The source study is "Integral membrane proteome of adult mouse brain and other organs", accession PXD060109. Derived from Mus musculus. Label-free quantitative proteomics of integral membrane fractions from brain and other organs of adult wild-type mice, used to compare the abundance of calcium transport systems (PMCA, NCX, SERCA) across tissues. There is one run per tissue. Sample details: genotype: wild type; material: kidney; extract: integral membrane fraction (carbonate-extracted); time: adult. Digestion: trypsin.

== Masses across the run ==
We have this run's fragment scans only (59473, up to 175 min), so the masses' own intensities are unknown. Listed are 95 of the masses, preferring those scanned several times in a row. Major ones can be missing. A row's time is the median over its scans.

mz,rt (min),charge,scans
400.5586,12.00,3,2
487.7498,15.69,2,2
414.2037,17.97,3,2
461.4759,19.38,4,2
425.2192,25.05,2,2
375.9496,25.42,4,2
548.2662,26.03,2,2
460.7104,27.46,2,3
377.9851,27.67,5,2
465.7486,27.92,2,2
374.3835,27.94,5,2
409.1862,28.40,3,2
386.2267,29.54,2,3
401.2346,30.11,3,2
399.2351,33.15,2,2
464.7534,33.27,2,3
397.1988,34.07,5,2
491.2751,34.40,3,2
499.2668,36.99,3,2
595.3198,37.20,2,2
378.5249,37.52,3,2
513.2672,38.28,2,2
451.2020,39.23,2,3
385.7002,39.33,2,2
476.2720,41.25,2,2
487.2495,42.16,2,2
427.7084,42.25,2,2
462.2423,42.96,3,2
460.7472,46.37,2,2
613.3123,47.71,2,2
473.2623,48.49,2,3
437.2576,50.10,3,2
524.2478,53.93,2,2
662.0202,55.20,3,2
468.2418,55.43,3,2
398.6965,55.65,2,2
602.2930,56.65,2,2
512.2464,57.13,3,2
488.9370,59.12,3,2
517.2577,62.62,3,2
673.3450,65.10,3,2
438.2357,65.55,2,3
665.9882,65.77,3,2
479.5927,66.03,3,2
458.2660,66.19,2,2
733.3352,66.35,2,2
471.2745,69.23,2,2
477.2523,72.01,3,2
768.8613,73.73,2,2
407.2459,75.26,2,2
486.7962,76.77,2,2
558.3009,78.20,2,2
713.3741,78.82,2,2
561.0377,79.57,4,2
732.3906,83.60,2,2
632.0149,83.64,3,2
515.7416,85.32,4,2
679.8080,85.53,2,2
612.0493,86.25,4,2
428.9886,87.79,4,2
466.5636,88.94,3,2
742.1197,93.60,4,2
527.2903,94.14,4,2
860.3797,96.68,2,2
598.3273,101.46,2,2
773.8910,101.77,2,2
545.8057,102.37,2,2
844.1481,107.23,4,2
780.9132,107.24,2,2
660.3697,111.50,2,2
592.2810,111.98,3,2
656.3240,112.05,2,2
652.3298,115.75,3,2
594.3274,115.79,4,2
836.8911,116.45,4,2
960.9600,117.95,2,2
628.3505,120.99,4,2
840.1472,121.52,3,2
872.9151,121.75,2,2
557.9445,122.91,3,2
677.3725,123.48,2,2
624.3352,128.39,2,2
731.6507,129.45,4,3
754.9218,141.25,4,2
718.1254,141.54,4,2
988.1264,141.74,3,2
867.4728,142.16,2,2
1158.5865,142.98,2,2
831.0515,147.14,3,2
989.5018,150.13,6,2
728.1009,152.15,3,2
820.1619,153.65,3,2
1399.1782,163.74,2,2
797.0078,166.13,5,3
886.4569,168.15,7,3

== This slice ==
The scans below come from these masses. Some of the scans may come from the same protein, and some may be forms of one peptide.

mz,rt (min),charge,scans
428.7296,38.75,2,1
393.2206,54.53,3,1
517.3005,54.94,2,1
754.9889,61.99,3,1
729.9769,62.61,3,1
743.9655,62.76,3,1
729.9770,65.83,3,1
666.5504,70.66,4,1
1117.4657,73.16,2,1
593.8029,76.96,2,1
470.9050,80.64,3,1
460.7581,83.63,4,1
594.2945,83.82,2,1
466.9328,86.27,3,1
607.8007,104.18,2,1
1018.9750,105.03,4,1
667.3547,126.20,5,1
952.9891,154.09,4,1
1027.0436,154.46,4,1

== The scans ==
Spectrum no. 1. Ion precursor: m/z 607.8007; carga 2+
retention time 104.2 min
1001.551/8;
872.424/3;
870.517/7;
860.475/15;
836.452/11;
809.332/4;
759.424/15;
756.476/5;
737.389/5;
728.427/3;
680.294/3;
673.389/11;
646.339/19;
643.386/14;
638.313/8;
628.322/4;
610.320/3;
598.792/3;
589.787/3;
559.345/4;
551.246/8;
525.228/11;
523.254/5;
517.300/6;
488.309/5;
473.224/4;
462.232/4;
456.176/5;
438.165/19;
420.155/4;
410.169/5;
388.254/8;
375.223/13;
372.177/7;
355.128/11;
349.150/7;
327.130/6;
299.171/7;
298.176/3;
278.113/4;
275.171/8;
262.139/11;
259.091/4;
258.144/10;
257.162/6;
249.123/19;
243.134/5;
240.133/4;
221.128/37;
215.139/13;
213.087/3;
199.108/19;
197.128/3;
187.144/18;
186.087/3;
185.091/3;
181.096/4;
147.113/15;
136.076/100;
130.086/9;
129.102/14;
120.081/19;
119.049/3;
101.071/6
Assignment: [+27.9949]-YYTLEEIQK, strong
Protein: Cytochrome b5 (Cyb5a, P56395)
Interpreted peaks:
Imm-Q 101.071
y1-18 129.102
y1-17 130.086
Imm-Y 136.076
y1 147.113
int(TL-28) 187.144
int(TL-18) 197.128
int(TL) 215.139
int(LE) 243.134
y2-18 257.162
y2-17 258.144
int(EE) 259.091
y2 275.171
a2 327.130
b2 355.128
int(LEE) 372.177
y3 388.254
b3-18 438.165
b3 456.176
int(TLEE) 473.224
y4 517.300
b4-18 551.246
p-18^2+ 598.792
y5 646.339
b5-18 680.294
y6 759.424
b6-18 809.332
y7 860.475

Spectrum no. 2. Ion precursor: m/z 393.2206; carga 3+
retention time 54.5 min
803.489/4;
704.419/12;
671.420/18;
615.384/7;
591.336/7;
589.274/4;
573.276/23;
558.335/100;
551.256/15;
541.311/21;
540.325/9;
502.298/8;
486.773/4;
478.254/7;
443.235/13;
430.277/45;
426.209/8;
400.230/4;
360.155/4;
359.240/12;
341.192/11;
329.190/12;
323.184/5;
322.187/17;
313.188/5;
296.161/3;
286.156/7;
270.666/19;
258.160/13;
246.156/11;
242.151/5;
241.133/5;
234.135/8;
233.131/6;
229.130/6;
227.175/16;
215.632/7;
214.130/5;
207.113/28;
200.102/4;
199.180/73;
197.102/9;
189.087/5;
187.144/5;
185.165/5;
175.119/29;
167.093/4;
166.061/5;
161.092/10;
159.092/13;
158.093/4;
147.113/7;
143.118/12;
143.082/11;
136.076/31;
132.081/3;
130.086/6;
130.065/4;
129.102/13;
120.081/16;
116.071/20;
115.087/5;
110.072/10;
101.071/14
Assignment: STWVILHH[+57.0215]K, weak
Protein: Cytochrome b5 (Cyb5a, P56395), if the peptide is right
Interpreted peaks:
Imm-H 110.072
y1-18 129.102
y1-17 130.086
y1 147.113
Imm-W 159.092
a2 161.092
b2 189.087
y2-18 323.184
y2 341.192
y3 478.254
y7-17^2+ 486.773
y4 591.336
y5 704.419
y6 803.489

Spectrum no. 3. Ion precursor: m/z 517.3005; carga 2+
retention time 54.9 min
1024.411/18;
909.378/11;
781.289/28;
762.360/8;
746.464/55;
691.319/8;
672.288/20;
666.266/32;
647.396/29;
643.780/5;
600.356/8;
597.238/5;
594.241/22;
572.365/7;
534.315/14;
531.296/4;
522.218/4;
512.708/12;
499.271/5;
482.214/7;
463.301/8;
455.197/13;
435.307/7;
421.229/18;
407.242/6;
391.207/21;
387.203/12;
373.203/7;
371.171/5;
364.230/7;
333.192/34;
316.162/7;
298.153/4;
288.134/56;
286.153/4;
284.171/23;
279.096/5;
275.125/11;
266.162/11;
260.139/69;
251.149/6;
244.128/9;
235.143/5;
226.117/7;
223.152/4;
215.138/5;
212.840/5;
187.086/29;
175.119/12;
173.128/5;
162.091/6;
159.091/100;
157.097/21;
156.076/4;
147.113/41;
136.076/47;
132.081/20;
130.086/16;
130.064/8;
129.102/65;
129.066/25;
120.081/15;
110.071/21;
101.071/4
Assignment: TWVILHHK, very strong
Protein: Cytochrome b5 (Cyb5a, P56395)
Interpreted peaks:
Imm-H 110.071
y1-18 129.102
y1-17 130.086
y1 147.113
Imm-W 159.091
int(LH) 251.149
a2 260.139
y2-18 266.162
int(HH) 275.125
y2 284.171
int(WV) 286.153
b2 288.134
b3 387.203
y3 421.229
int(VILH) 463.301
y4 534.315
y5 647.396
y6 746.464

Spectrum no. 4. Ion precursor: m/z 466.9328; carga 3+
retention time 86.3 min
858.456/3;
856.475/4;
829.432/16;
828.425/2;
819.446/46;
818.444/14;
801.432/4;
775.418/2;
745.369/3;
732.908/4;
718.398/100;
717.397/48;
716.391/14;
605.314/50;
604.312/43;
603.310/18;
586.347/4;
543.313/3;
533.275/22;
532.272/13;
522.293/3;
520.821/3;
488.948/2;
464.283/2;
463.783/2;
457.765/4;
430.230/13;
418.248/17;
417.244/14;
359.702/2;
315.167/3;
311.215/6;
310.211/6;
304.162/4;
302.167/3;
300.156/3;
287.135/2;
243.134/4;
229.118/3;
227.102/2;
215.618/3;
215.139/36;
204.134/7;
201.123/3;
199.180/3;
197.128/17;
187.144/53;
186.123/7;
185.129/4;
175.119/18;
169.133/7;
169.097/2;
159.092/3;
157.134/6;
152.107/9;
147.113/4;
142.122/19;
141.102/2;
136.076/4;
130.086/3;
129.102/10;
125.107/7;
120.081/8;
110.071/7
Assignment: TQSLLLEAIPEGK, strong
Protein: Zinc finger FYVE domain-containing protein 26 (Zfyve26, Q5DU37)
Interpreted peaks:
y1-18 129.102
y1-17 130.086
y1 147.113
y2-18 186.123
y2 204.134
y4^2+ 215.618
y3-18 315.167
b4 430.230
b5 543.313
b8 856.475

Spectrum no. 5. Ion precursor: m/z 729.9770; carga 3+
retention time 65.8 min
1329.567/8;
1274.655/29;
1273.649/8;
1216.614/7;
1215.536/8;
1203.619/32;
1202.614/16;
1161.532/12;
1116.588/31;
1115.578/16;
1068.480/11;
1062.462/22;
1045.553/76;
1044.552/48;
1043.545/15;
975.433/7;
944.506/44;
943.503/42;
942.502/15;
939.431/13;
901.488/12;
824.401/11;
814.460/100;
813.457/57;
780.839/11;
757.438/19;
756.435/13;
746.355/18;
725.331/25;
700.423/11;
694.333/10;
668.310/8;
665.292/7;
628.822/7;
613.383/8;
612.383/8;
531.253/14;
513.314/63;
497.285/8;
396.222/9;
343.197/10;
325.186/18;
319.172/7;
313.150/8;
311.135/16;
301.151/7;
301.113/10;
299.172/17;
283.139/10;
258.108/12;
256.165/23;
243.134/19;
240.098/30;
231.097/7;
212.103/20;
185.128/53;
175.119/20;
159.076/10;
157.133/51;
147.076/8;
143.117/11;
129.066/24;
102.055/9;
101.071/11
Assignment: EQAGGDATENFEDVGHSTD[-18.0106]AR, weak or EQAGGDATENFEDVGHST[-18.0106]DAR, very weak or EQAGGDATENFEDVGHS[-18.0106]TDAR, very weak
Localization is not certain.
Protein: Cytochrome b5 (Cyb5a, P56395)
Interpreted peaks for the leading candidate:
Imm-Q 101.071
a1 102.055
y1 175.119
b2-18 240.098
b2 258.108
a3 301.151
b3-18 311.135
y5 531.253
y12^2+ 665.292
y6 668.310
y7 725.331
y8 824.401
y9 939.431
y10 1068.480
y11 1215.536
y12 1329.567

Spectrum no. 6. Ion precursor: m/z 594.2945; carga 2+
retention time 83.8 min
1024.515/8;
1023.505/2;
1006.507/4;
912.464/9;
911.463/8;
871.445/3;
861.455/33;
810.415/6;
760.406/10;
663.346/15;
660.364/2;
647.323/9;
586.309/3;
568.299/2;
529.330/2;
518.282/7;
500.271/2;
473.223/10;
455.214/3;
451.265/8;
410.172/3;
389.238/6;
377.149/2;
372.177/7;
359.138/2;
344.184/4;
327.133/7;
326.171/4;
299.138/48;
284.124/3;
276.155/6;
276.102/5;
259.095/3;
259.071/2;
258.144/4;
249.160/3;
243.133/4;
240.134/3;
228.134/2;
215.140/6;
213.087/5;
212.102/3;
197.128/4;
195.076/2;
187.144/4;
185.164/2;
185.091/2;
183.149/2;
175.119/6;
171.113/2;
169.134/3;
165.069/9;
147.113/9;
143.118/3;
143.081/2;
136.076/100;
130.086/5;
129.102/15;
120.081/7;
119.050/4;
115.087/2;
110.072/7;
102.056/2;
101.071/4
Assignment: YYTLEEIQ[+0.9840]K, very strong
Protein: Cytochrome b5 (Cyb5a, P56395)
Interpreted peaks:
Imm-E 102.056
y1-18 129.102
y1-17 130.086
Imm-Y 136.076
y1 147.113
int(TL-28) 187.144
int(TL-18) 197.128
int(TL) 215.140
int(LE) 243.133
y2-18 258.144
y2 276.155
a2 299.138
int(TLE-18) 326.171
b2 327.133
int(TLE) 344.184
int(LEE) 372.177
y3 389.238
b3-18 410.172
int(TLEE) 473.223
y4-18 500.271
y4 518.282
y5 647.323
y6 760.406
y7 861.455
y8-18 1006.507
y8 1024.515

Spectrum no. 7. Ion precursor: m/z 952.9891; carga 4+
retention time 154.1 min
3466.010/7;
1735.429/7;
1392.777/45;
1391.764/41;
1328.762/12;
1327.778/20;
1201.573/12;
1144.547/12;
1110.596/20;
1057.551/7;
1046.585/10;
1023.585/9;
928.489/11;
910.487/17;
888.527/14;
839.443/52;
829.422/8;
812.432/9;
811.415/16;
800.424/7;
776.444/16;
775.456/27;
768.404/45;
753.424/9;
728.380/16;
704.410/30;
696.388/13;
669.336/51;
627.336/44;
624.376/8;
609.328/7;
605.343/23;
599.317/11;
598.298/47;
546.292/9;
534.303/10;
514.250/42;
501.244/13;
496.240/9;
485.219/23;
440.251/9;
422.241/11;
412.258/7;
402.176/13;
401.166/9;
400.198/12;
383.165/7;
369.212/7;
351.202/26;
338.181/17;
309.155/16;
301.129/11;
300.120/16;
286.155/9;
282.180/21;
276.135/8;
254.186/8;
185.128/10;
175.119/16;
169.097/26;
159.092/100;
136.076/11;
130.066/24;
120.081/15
Assignment: PSDTLITTVESNSSWWTNWVIPAISALAVALM[+15.9949]YR, very strong
Protein: Cytochrome b5 (Cyb5a, P56395)
Interpreted peaks:
Imm-Y 136.076
Imm-W 159.092
int(PA) 169.097
y1 175.119
int(AI) 185.128
int(IPA) 282.180
int(WV) 286.155
b3 300.120
int(NW) 301.129
y2 338.181
int(PAIS) 369.212
int(NWV) 400.198
b4 401.166
int(WTN) 402.176
int(PAISA) 440.251
y3 485.219
b5-18 496.240
int(TNWV) 501.244
b5 514.250
y4-64 534.303
y4 598.298
y5-64 605.343
b6-18 609.328
b6 627.336
y5 669.336
y13^2+ 696.388
y6-64 704.410
b7 728.380
y6 768.404
b8-18 811.415
b8 829.422
y7 839.443
y8-64 888.527
b9-18 910.487
b9 928.489
y10 1110.596
y13-64 1327.778
y13 1391.764
y13 isotope 1392.777

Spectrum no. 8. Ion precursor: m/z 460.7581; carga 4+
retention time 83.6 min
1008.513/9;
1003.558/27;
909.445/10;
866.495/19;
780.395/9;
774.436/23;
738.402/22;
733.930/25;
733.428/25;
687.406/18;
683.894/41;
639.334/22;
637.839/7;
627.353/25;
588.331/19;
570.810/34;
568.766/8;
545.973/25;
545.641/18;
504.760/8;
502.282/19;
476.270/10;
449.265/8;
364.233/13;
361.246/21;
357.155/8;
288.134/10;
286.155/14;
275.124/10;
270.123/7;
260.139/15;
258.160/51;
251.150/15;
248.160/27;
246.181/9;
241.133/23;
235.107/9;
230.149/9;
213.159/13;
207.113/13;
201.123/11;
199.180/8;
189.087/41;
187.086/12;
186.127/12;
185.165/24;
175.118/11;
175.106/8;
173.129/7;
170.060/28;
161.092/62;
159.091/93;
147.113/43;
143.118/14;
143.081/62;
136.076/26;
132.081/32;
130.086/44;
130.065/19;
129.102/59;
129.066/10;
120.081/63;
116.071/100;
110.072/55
Assignment: STWVILHHKVYDLTK, very strong
Protein: Cytochrome b5 (Cyb5a, P56395)
Interpreted peaks:
Imm-H 110.072
y2-17^2+ 116.071
y1-18 129.102
y1-17 130.086
Imm-Y 136.076
y1 147.113
Imm-W 159.091
a2 161.092
int(VI-28) 185.165
b2 189.087
int(VI) 213.159
y2-18 230.149
y2 248.160
int(LH) 251.150
int(WV-28) 258.160
int(TW-28) 260.139
int(TW-18) 270.123
int(HH) 275.124
int(WV) 286.155
int(TW) 288.134
b3-18 357.155
y3 361.246
int(ILH) 364.233
y4 476.270
y8^2+ 502.282
y9^2+ 570.810
y10^2+ 627.353
y5 639.334
y11^2+ 683.894
y12^2+ 733.428
y12^2+ isotope 733.930
y6 738.402
y7 866.495
y8 1003.558

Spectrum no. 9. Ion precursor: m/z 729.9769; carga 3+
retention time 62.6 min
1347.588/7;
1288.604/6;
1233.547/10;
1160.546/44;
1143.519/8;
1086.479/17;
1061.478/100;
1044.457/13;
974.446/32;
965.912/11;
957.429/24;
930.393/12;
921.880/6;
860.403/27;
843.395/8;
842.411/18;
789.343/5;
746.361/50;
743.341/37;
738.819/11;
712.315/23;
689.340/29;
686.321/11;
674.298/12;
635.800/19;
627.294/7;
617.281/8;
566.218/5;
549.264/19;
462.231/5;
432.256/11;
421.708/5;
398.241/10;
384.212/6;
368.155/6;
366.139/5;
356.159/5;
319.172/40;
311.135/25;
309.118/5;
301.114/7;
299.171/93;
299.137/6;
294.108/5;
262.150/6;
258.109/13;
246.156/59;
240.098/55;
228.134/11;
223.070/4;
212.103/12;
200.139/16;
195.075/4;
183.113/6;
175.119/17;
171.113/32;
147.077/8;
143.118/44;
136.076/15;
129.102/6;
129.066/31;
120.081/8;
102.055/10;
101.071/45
Assignment: EQAGGD[-18.0106]ATENFEDVGHSTDAR, moderate
Protein: Cytochrome b5 (Cyb5a, P56395), if the peptide is right
Interpreted peaks:
Imm-Q 101.071
a1 102.055
Imm-F 120.081
y1 175.119
b2-18 240.098
y2 246.156
b2 258.109
b3-18 311.135
b4-18 368.155
y8^2+ 421.708
y4 462.231
y5 549.264
y11^2+ 617.281
y12^2+ 674.298
y6 686.321
y13^2+ 738.819
y7 743.341
y14^2+ 789.343
y8 842.411
y18-17^2+ 921.880
y18^2+ 930.393
y9 957.429
y19^2+ 965.912
y10 1086.479
y11 1233.547
y12 1347.588

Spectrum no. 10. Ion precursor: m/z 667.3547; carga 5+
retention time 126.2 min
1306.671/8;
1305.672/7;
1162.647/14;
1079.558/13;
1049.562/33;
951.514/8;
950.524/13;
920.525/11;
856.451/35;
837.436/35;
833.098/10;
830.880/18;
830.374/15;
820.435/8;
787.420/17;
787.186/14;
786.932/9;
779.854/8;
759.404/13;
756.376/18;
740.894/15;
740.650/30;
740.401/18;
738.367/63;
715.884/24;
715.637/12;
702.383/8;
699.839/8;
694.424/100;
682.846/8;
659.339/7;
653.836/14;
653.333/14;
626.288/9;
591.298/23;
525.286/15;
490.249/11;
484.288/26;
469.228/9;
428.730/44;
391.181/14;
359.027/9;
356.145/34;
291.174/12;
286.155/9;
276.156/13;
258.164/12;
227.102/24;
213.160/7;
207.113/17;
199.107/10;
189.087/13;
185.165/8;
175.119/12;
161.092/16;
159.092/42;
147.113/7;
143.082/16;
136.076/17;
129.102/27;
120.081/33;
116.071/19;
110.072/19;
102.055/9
Assignment: STWVILHHKVYDLTKFLEEHPGGEEVLR, strong
Protein: Cytochrome b5 (Cyb5a, P56395)
Interpreted peaks:
Imm-E 102.055
Imm-H 110.072
Imm-F 120.081
Imm-Y 136.076
Imm-W 159.092
a2 161.092
y1 175.119
b2 189.087
y8^2+ 428.730
y12^2+ 682.846
y6 702.383
b12^2+ 740.401
y13^2+ 756.376
y7 759.404
y14^2+ 820.435
y8 856.451

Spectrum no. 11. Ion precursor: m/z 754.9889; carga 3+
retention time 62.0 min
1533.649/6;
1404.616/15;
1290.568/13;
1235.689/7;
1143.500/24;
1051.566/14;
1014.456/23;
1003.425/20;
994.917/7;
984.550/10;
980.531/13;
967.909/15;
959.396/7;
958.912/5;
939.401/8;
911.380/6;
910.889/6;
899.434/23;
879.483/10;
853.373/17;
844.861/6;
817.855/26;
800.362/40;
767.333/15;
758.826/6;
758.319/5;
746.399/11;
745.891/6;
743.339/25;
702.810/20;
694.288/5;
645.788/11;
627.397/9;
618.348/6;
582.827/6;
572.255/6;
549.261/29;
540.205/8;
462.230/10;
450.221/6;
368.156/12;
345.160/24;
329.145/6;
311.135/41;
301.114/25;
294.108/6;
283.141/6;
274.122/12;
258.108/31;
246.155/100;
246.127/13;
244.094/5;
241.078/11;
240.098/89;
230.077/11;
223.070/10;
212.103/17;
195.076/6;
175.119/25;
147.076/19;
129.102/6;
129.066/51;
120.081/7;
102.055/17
Assignment: EQAGGDATENFEDVGH[+57.0215]STDAR, strong
Protein: Cytochrome b5 (Cyb5a, P56395)
Interpreted peaks:
a1 102.055
Imm-F 120.081
int(AG) 129.066
y1 175.119
int(GGD) 230.077
b2-18 240.098
int(EN) 244.094
y2 246.155
b2 258.108
int(AGGD) 301.114
b3-18 311.135
b3 329.145
b4-18 368.156
y8^2+ 450.221
y4 462.230
b6-18 540.205
y5 549.261
y10^2+ 572.255
y11^2+ 645.788
y12^2+ 702.810
y6 743.339
y13-18^2+ 758.319
y13-18^2+ isotope 758.826
y13^2+ 767.333
y7 800.362
y14^2+ 817.855
y15-17^2+ 844.861
y15^2+ 853.373
y8 899.434
y16^2+ 910.889
y17^2+ 939.401
y18-17^2+ 959.396
y18^2+ 967.909
y19-17^2+ 994.917
y19^2+ 1003.425
y9 1014.456
y10 1143.500
y11 1290.568
y12 1404.616
y13 1533.649

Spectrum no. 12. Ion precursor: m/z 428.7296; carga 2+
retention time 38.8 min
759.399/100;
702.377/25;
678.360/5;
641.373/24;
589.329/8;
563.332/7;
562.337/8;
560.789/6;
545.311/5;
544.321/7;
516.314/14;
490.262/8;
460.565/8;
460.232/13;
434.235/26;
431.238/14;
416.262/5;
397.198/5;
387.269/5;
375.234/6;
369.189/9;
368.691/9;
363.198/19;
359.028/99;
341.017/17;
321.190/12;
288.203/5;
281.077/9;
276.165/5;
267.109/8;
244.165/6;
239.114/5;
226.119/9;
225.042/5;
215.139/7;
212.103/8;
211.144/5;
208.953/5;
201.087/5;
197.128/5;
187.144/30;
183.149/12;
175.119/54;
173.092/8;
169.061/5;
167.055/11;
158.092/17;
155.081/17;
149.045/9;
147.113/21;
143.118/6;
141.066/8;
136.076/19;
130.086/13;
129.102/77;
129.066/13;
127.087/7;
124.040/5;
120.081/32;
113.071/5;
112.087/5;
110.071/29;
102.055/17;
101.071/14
Relative to scan 10, this peptide measures about 2476.29 Da lighter. Shared peaks include scan 10's y1, y6 and y7.
Assignment: PGGEEVLR, very strong
Protein: Cytochrome b5 (Cyb5a, P56395)
Interpreted peaks:
Imm-E 102.055
Imm-R-17 112.087
a2 127.087
b2 155.081
y1-17 158.092
y1 175.119
b3 212.103
y2 288.203
y3 387.269
y4 516.314
y6 702.377
y7 759.399

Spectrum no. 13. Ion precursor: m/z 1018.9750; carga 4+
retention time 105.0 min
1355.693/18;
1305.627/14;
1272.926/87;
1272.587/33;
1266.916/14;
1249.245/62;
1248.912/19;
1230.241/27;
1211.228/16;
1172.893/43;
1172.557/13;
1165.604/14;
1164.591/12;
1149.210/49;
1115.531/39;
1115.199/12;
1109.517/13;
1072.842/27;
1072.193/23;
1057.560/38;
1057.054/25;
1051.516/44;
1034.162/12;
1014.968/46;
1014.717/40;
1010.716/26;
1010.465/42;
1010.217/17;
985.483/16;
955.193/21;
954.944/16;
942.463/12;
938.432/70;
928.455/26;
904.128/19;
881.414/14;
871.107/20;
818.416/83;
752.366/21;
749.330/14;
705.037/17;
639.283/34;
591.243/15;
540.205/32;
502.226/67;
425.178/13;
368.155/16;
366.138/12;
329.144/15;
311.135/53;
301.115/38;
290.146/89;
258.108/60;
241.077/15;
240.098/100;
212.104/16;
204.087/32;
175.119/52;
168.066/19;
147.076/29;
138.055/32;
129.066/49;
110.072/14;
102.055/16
Compared with scan 11, this peptide measures about 1809.93 Da heavier. Recurring here: scan 11's b2, b3 and y1.
Assignment: EQAGGDATENFEDVGHSTDARELSKTYIIGELHPDDR, strong
Protein: Cytochrome b5 (Cyb5a, P56395)
Interpreted peaks:
a1 102.055
Imm-H 110.072
int(AG) 129.066
y1 175.119
b2-18 240.098
b2 258.108
y2 290.146
int(AGGD) 301.115
b3-18 311.135
b3 329.144
b4-18 368.155
b5-18 425.178
y4 502.226
b6-18 540.205
y5 639.283
y18^3+ 705.037
y6 752.366
y7 881.414
y8 938.432
p-17^4+ 1014.717
p-17^4+ isotope 1014.968
y27^3+ 1034.162
y9 1051.516
y18^2+ 1057.054
y18^2+ isotope 1057.560
y28^3+ 1072.193
y29^3+ 1115.199
y29^3+ isotope 1115.531
y10 1164.591
y10 isotope 1165.604
y31^3+ 1172.557
y31^3+ isotope 1172.893
y34^3+ 1248.912
y34^3+ isotope 1249.245
y35^3+ 1272.587
y35^3+ isotope 1272.926

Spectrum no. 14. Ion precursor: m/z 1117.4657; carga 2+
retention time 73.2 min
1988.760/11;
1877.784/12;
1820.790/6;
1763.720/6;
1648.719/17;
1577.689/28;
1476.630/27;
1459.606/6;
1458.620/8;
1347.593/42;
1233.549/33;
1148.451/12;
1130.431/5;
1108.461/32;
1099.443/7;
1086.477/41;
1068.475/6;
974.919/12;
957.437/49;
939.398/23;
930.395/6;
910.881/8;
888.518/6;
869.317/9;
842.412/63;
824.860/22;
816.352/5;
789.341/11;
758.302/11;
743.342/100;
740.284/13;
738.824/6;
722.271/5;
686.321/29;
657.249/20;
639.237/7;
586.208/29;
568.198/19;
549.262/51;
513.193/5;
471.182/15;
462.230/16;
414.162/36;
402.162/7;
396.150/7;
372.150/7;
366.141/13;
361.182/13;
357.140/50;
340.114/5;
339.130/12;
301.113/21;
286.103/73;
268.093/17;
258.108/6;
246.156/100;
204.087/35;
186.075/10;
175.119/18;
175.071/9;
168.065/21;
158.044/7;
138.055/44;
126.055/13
Relative to scan 11, the neutral mass is about 29.03 Da lighter. Shared peaks include that scan's y1, y2, y4 and y5.
Assignment: [+27.9949]-EQAGGDATENFEDVGHSTDAR, strong
Protein: Cytochrome b5 (Cyb5a, P56395)
Interpreted peaks:
b1 158.044
y1 175.119
y2 246.156
a2 258.108
b2-18 268.093
b2 286.103
int(AGGD) 301.113
b3-18 339.130
b3-17 340.114
b3 357.140
y3 361.182
b4-18 396.150
b4 414.162
y4 462.230
b5 471.182
y5 549.262
b6-18 568.198
b6 586.208
b7-18 639.237
b7 657.249
y6 686.321
y13^2+ 738.824
b8-18 740.284
y7 743.342
b8 758.302
y14^2+ 789.341
y15-17^2+ 816.352
y15^2+ 824.860
y8 842.412
b9-18 869.317
y17^2+ 910.881
y18-18^2+ 930.395
y18^2+ 939.398
y9 957.437
y19^2+ 974.919
y10-18 1068.475
y10 1086.477
p-18^2+ 1108.461
b11-18 1130.431
b11 1148.451
y11 1233.549
y12 1347.593
y13-18 1458.620
y13-17 1459.606
y13 1476.630
y14 1577.689
y15 1648.719
y17 1820.790
y18 1877.784
b19 1988.760

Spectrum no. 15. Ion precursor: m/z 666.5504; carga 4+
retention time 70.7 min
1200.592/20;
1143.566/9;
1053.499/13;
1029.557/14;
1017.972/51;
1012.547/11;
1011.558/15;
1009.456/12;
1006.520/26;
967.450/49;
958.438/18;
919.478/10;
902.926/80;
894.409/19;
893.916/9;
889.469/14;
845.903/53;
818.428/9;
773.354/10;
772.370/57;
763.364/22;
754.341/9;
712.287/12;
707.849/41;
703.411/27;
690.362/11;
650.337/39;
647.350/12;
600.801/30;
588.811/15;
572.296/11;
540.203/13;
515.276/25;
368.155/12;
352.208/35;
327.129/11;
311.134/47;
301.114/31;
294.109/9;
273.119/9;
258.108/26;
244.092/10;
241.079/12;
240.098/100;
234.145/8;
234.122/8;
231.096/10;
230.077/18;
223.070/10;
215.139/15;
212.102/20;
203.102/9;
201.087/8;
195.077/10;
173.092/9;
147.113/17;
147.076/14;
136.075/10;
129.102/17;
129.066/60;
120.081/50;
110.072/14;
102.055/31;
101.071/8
Relative to scan 11, the neutral mass is about 400.23 Da heavier. Recurring here: that scan's b2. Moved by the same mass, divided by the ion's charge: that scan's y6 to 1143.566 (y10 here), y7 to 1200.592 (y11 here), y8^2+ to 650.337 (y12^2+ here), y10^2+ to 772.370 (y14^2+ here), y11^2+ to 845.903 (y15^2+ here).
Assignment: EQAGGDATENFEDVGHSTDARELSK, very strong
Protein: Cytochrome b5 (Cyb5a, P56395)
Interpreted peaks:
Imm-Q 101.071
a1 102.055
Imm-H 110.072
Imm-F 120.081
int(AG) 129.066
y1-18 129.102
y1 147.113
int(AT) 173.092
int(TE-28) 203.102
int(GGD) 230.077
int(TE) 231.096
y2 234.145
b2-18 240.098
b2-17 241.079
int(EN) 244.092
b2 258.108
int(AGGD) 301.114
b3-18 311.134
y6^2+ 352.208
b4-18 368.155
b6-18 540.203
y10^2+ 572.296
y11^2+ 600.801
y12^2+ 650.337
y6 703.411
y13^2+ 707.849
b8-18 712.287
y14-18^2+ 763.364
y14^2+ 772.370
y7 818.428
y15^2+ 845.903
y16-18^2+ 893.916
y16-17^2+ 894.409
y16^2+ 902.926
y8 919.478
y17-18^2+ 958.438
y17^2+ 967.450
y9 1006.520
y18-17^2+ 1009.456
y18^2+ 1017.972
y19^2+ 1053.499
y10 1143.566
y11 1200.592

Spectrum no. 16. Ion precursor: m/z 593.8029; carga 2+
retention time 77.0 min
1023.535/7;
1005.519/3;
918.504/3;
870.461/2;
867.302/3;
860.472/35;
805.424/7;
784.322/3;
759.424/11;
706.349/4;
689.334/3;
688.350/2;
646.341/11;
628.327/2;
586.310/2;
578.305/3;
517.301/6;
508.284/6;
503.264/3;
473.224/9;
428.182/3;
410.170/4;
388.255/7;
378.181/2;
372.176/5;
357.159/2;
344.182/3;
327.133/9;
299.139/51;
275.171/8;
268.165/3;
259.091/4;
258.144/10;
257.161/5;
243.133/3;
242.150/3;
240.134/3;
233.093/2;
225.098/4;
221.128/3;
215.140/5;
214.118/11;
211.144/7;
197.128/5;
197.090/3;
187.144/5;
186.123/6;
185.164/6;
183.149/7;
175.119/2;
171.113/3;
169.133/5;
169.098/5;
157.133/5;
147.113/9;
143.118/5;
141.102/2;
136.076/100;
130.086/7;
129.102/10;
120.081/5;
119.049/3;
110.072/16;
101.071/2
Against scan 6, the neutral mass is about 0.98 Da lighter. Recurring here: that scan's b2 and y1. Shifted by that mass: that scan's y2 to 275.171, y3 to 388.255, y4 to 517.301, y5 to 646.341, y6 to 759.424.
Assignment: YYTLEEIQK, very strong
Protein: Cytochrome b5 (Cyb5a, P56395)
Interpreted peaks:
Imm-Q 101.071
y1-18 129.102
y1-17 130.086
Imm-Y 136.076
y1 147.113
int(TL-28) 187.144
int(TL-18) 197.128
int(TL) 215.140
int(IQ) 242.150
int(LE) 243.133
y2-18 257.161
y2-17 258.144
int(EE) 259.091
y2 275.171
a2 299.139
b2 327.133
int(TLE) 344.182
int(LEE) 372.176
y3 388.255
b3-18 410.170
b3 428.182
int(TLEE) 473.224
y8-18^2+ 503.264
y4 517.301
y5-18 628.327
y5 646.341
y6 759.424
y7 860.472
y8-18 1005.519
y8 1023.535

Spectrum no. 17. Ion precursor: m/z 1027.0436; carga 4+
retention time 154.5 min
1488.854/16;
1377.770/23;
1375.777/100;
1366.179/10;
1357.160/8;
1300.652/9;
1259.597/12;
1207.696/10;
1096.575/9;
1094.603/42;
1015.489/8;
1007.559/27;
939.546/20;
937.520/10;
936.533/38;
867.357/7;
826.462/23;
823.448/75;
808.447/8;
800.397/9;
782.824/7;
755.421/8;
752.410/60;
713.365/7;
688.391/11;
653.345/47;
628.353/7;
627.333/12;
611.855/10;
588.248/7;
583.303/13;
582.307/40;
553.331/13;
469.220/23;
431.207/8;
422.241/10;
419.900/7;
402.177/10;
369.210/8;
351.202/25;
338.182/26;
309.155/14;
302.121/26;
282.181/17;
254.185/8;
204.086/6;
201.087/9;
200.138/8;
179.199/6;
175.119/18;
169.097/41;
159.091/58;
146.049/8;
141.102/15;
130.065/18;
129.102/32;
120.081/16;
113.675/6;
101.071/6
Assignment: IAKPSDTLITTVESNSSWWTNWVIPAISALAVALMYR, strong
Protein: Cytochrome b5 (Cyb5a, P56395)
Interpreted peaks:
int(PA-28) 141.102
Imm-W 159.091
int(PA) 169.097
y1 175.119
int(AK) 200.138
int(IPA) 282.181
y2 338.182
int(PAIS) 369.210
int(WTN) 402.177
y3 469.220
int(PAISAL) 553.331
y4 582.307
b12-18^2+ 611.855
int(PSDTLI) 627.333
y5 653.345
y13^2+ 688.391
y6 752.410
b8-18 808.447
y7 823.448
b8 826.462
y8 936.533
b9 939.546
y9 1007.559
y10 1094.603
y11 1207.696
b22^2+ 1259.597
b23-17^2+ 1300.652
b24-17^2+ 1357.160
y13 1375.777
y14 1488.854

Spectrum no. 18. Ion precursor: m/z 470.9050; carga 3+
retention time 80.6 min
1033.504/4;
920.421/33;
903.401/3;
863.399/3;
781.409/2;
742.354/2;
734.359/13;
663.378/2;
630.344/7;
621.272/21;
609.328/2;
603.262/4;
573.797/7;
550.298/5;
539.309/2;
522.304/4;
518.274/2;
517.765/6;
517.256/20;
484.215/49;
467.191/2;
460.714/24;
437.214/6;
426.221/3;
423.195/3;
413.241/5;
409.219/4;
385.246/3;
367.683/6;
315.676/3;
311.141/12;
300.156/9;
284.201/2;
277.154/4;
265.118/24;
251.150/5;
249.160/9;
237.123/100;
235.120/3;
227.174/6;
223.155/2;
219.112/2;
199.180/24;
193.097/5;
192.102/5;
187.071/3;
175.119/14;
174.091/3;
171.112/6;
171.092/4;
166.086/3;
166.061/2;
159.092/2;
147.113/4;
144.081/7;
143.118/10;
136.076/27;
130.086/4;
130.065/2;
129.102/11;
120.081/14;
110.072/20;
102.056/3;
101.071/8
Assignment: TYIIGELHPD[-18.0106]DR, weak or TYIIGELHPDD[-18.0106]R, weak
Localization is not certain.
Protein: Cytochrome b5 (Cyb5a, P56395)
Interpreted peaks for the leading candidate:
Imm-E 102.056
Imm-H 110.072
Imm-Y 136.076
int(IG-28) 143.118
int(IG) 171.112
y1 175.119
int(GE) 187.071
int(II-28) 199.180
int(LH-28) 223.155
int(II) 227.174
int(HP) 235.120
a2 237.123
int(YI-28) 249.160
int(LH) 251.150
b2 265.118
int(YI) 277.154
int(IGE) 300.156
y5^2+ 311.141
y6^2+ 367.683
int(IIGE) 413.241
y7-18^2+ 423.195
int(GELH) 437.214
y8^2+ 460.714
y4-17 467.191
y4 484.215
y9^2+ 517.256
y10^2+ 573.797
y5-18 603.262
y5 621.272
y6 734.359
y7 863.399
y8-17 903.401
y8 920.421
y9 1033.504

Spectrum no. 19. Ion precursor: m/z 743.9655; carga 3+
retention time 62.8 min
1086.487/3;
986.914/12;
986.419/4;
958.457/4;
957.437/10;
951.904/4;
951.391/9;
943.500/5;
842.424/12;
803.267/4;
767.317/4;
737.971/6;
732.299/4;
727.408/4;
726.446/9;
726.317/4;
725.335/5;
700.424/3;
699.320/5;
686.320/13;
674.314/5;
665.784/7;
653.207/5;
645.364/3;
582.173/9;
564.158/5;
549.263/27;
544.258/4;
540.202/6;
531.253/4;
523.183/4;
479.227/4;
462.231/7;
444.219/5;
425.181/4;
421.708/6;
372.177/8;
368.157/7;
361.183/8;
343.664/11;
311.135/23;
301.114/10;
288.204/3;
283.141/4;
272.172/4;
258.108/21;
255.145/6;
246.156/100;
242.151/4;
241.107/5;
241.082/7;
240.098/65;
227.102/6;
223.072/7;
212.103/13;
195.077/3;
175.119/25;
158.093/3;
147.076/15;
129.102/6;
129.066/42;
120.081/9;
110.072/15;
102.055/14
Compared with scan 11, the neutral mass is about 33.07 Da lighter. The peaks in common include that scan's b2, y1, y2, y4 and y5. Shifted by that mass, divided by the ion's charge: that scan's y18^2+ to 951.391.
Assignment: EQAGGDATENFEDVGHSTDAR + an aluminium ion in place of three protons (+23.958 Da) (site open), strong
Protein: Cytochrome b5 (Cyb5a, P56395)
Interpreted peaks:
a1 102.055
Imm-H 110.072
Imm-F 120.081
int(AG) 129.066
y1-17 158.093
y1 175.119
b2-18 240.098
b2-17 241.082
y2 246.156
b2 258.108
b3-18 311.135
y6^2+ 343.664
y3 361.183
b4-18 368.157
y7^2+ 372.177
y8^2+ 421.708
b5-18 425.181
y4-18 444.219
y4 462.231
y9^2+ 479.227
y5-18 531.253
y5 549.263
b6-18 564.158
b6 582.173
b7 653.207
y12-17^2+ 665.784
y6 686.320
y7-18 725.335
y7-17 726.317
p-18^3+ 737.971
y8 842.424
y18^2+ 951.391
y9 957.437
y10 1086.487

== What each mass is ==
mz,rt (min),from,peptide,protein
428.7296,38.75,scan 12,PGGEEVLR,Cyb5a
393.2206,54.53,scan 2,STWVILHH[+57.0215]K (only a guess),"Cyb5a, if the peptide is right"
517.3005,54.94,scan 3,TWVILHHK,Cyb5a
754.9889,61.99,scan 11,EQAGGDATENFEDVGH[+57.0215]STDAR,Cyb5a
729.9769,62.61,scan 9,EQAGGD[-18.0106]ATENFEDVGHSTDAR (uncertain),"Cyb5a, if the peptide is right"
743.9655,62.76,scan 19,EQAGGDATENFEDVGHSTDAR with an aluminium ion in place of three protons (+23.958 Da) (unlocalised),Cyb5a
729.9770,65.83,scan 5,EQAGGDATENFEDVGHSTD[-18.0106]AR (site uncertain),Cyb5a
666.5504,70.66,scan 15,EQAGGDATENFEDVGHSTDARELSK,Cyb5a
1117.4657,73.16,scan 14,[+27.9949]-EQAGGDATENFEDVGHSTDAR,Cyb5a
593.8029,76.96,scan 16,YYTLEEIQK,Cyb5a
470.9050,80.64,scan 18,TYIIGELHPD[-18.0106]DR (site uncertain),Cyb5a
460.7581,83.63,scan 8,STWVILHHKVYDLTK,Cyb5a
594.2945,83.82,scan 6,YYTLEEIQ[+0.9840]K,Cyb5a
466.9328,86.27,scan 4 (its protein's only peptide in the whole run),TQSLLLEAIPEGK,Zfyve26 (rests on one peptide)
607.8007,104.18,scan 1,[+27.9949]-YYTLEEIQK,Cyb5a
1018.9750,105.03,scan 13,EQAGGDATENFEDVGHSTDARELSKTYIIGELHPDDR,Cyb5a
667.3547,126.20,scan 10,STWVILHHKVYDLTKFLEEHPGGEEVLR,Cyb5a
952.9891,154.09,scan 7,PSDTLITTVESNSSWWTNWVIPAISALAVALM[+15.9949]YR,Cyb5a
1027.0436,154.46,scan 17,IAKPSDTLITTVESNSSWWTNWVIPAISALAVALMYR,Cyb5a

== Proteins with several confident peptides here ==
- Scans 1, 3, 5, 6, 7, 8, 10, 11, 12, 13, 14, 15, 16, 17, 18 and 19: 11 peptides of Cytochrome b5 (Cyb5a, P56395). These scans cover residues 11-19, 25-89 and 92-128 of its 134 residues. Scans 2 and 9 may belong here too.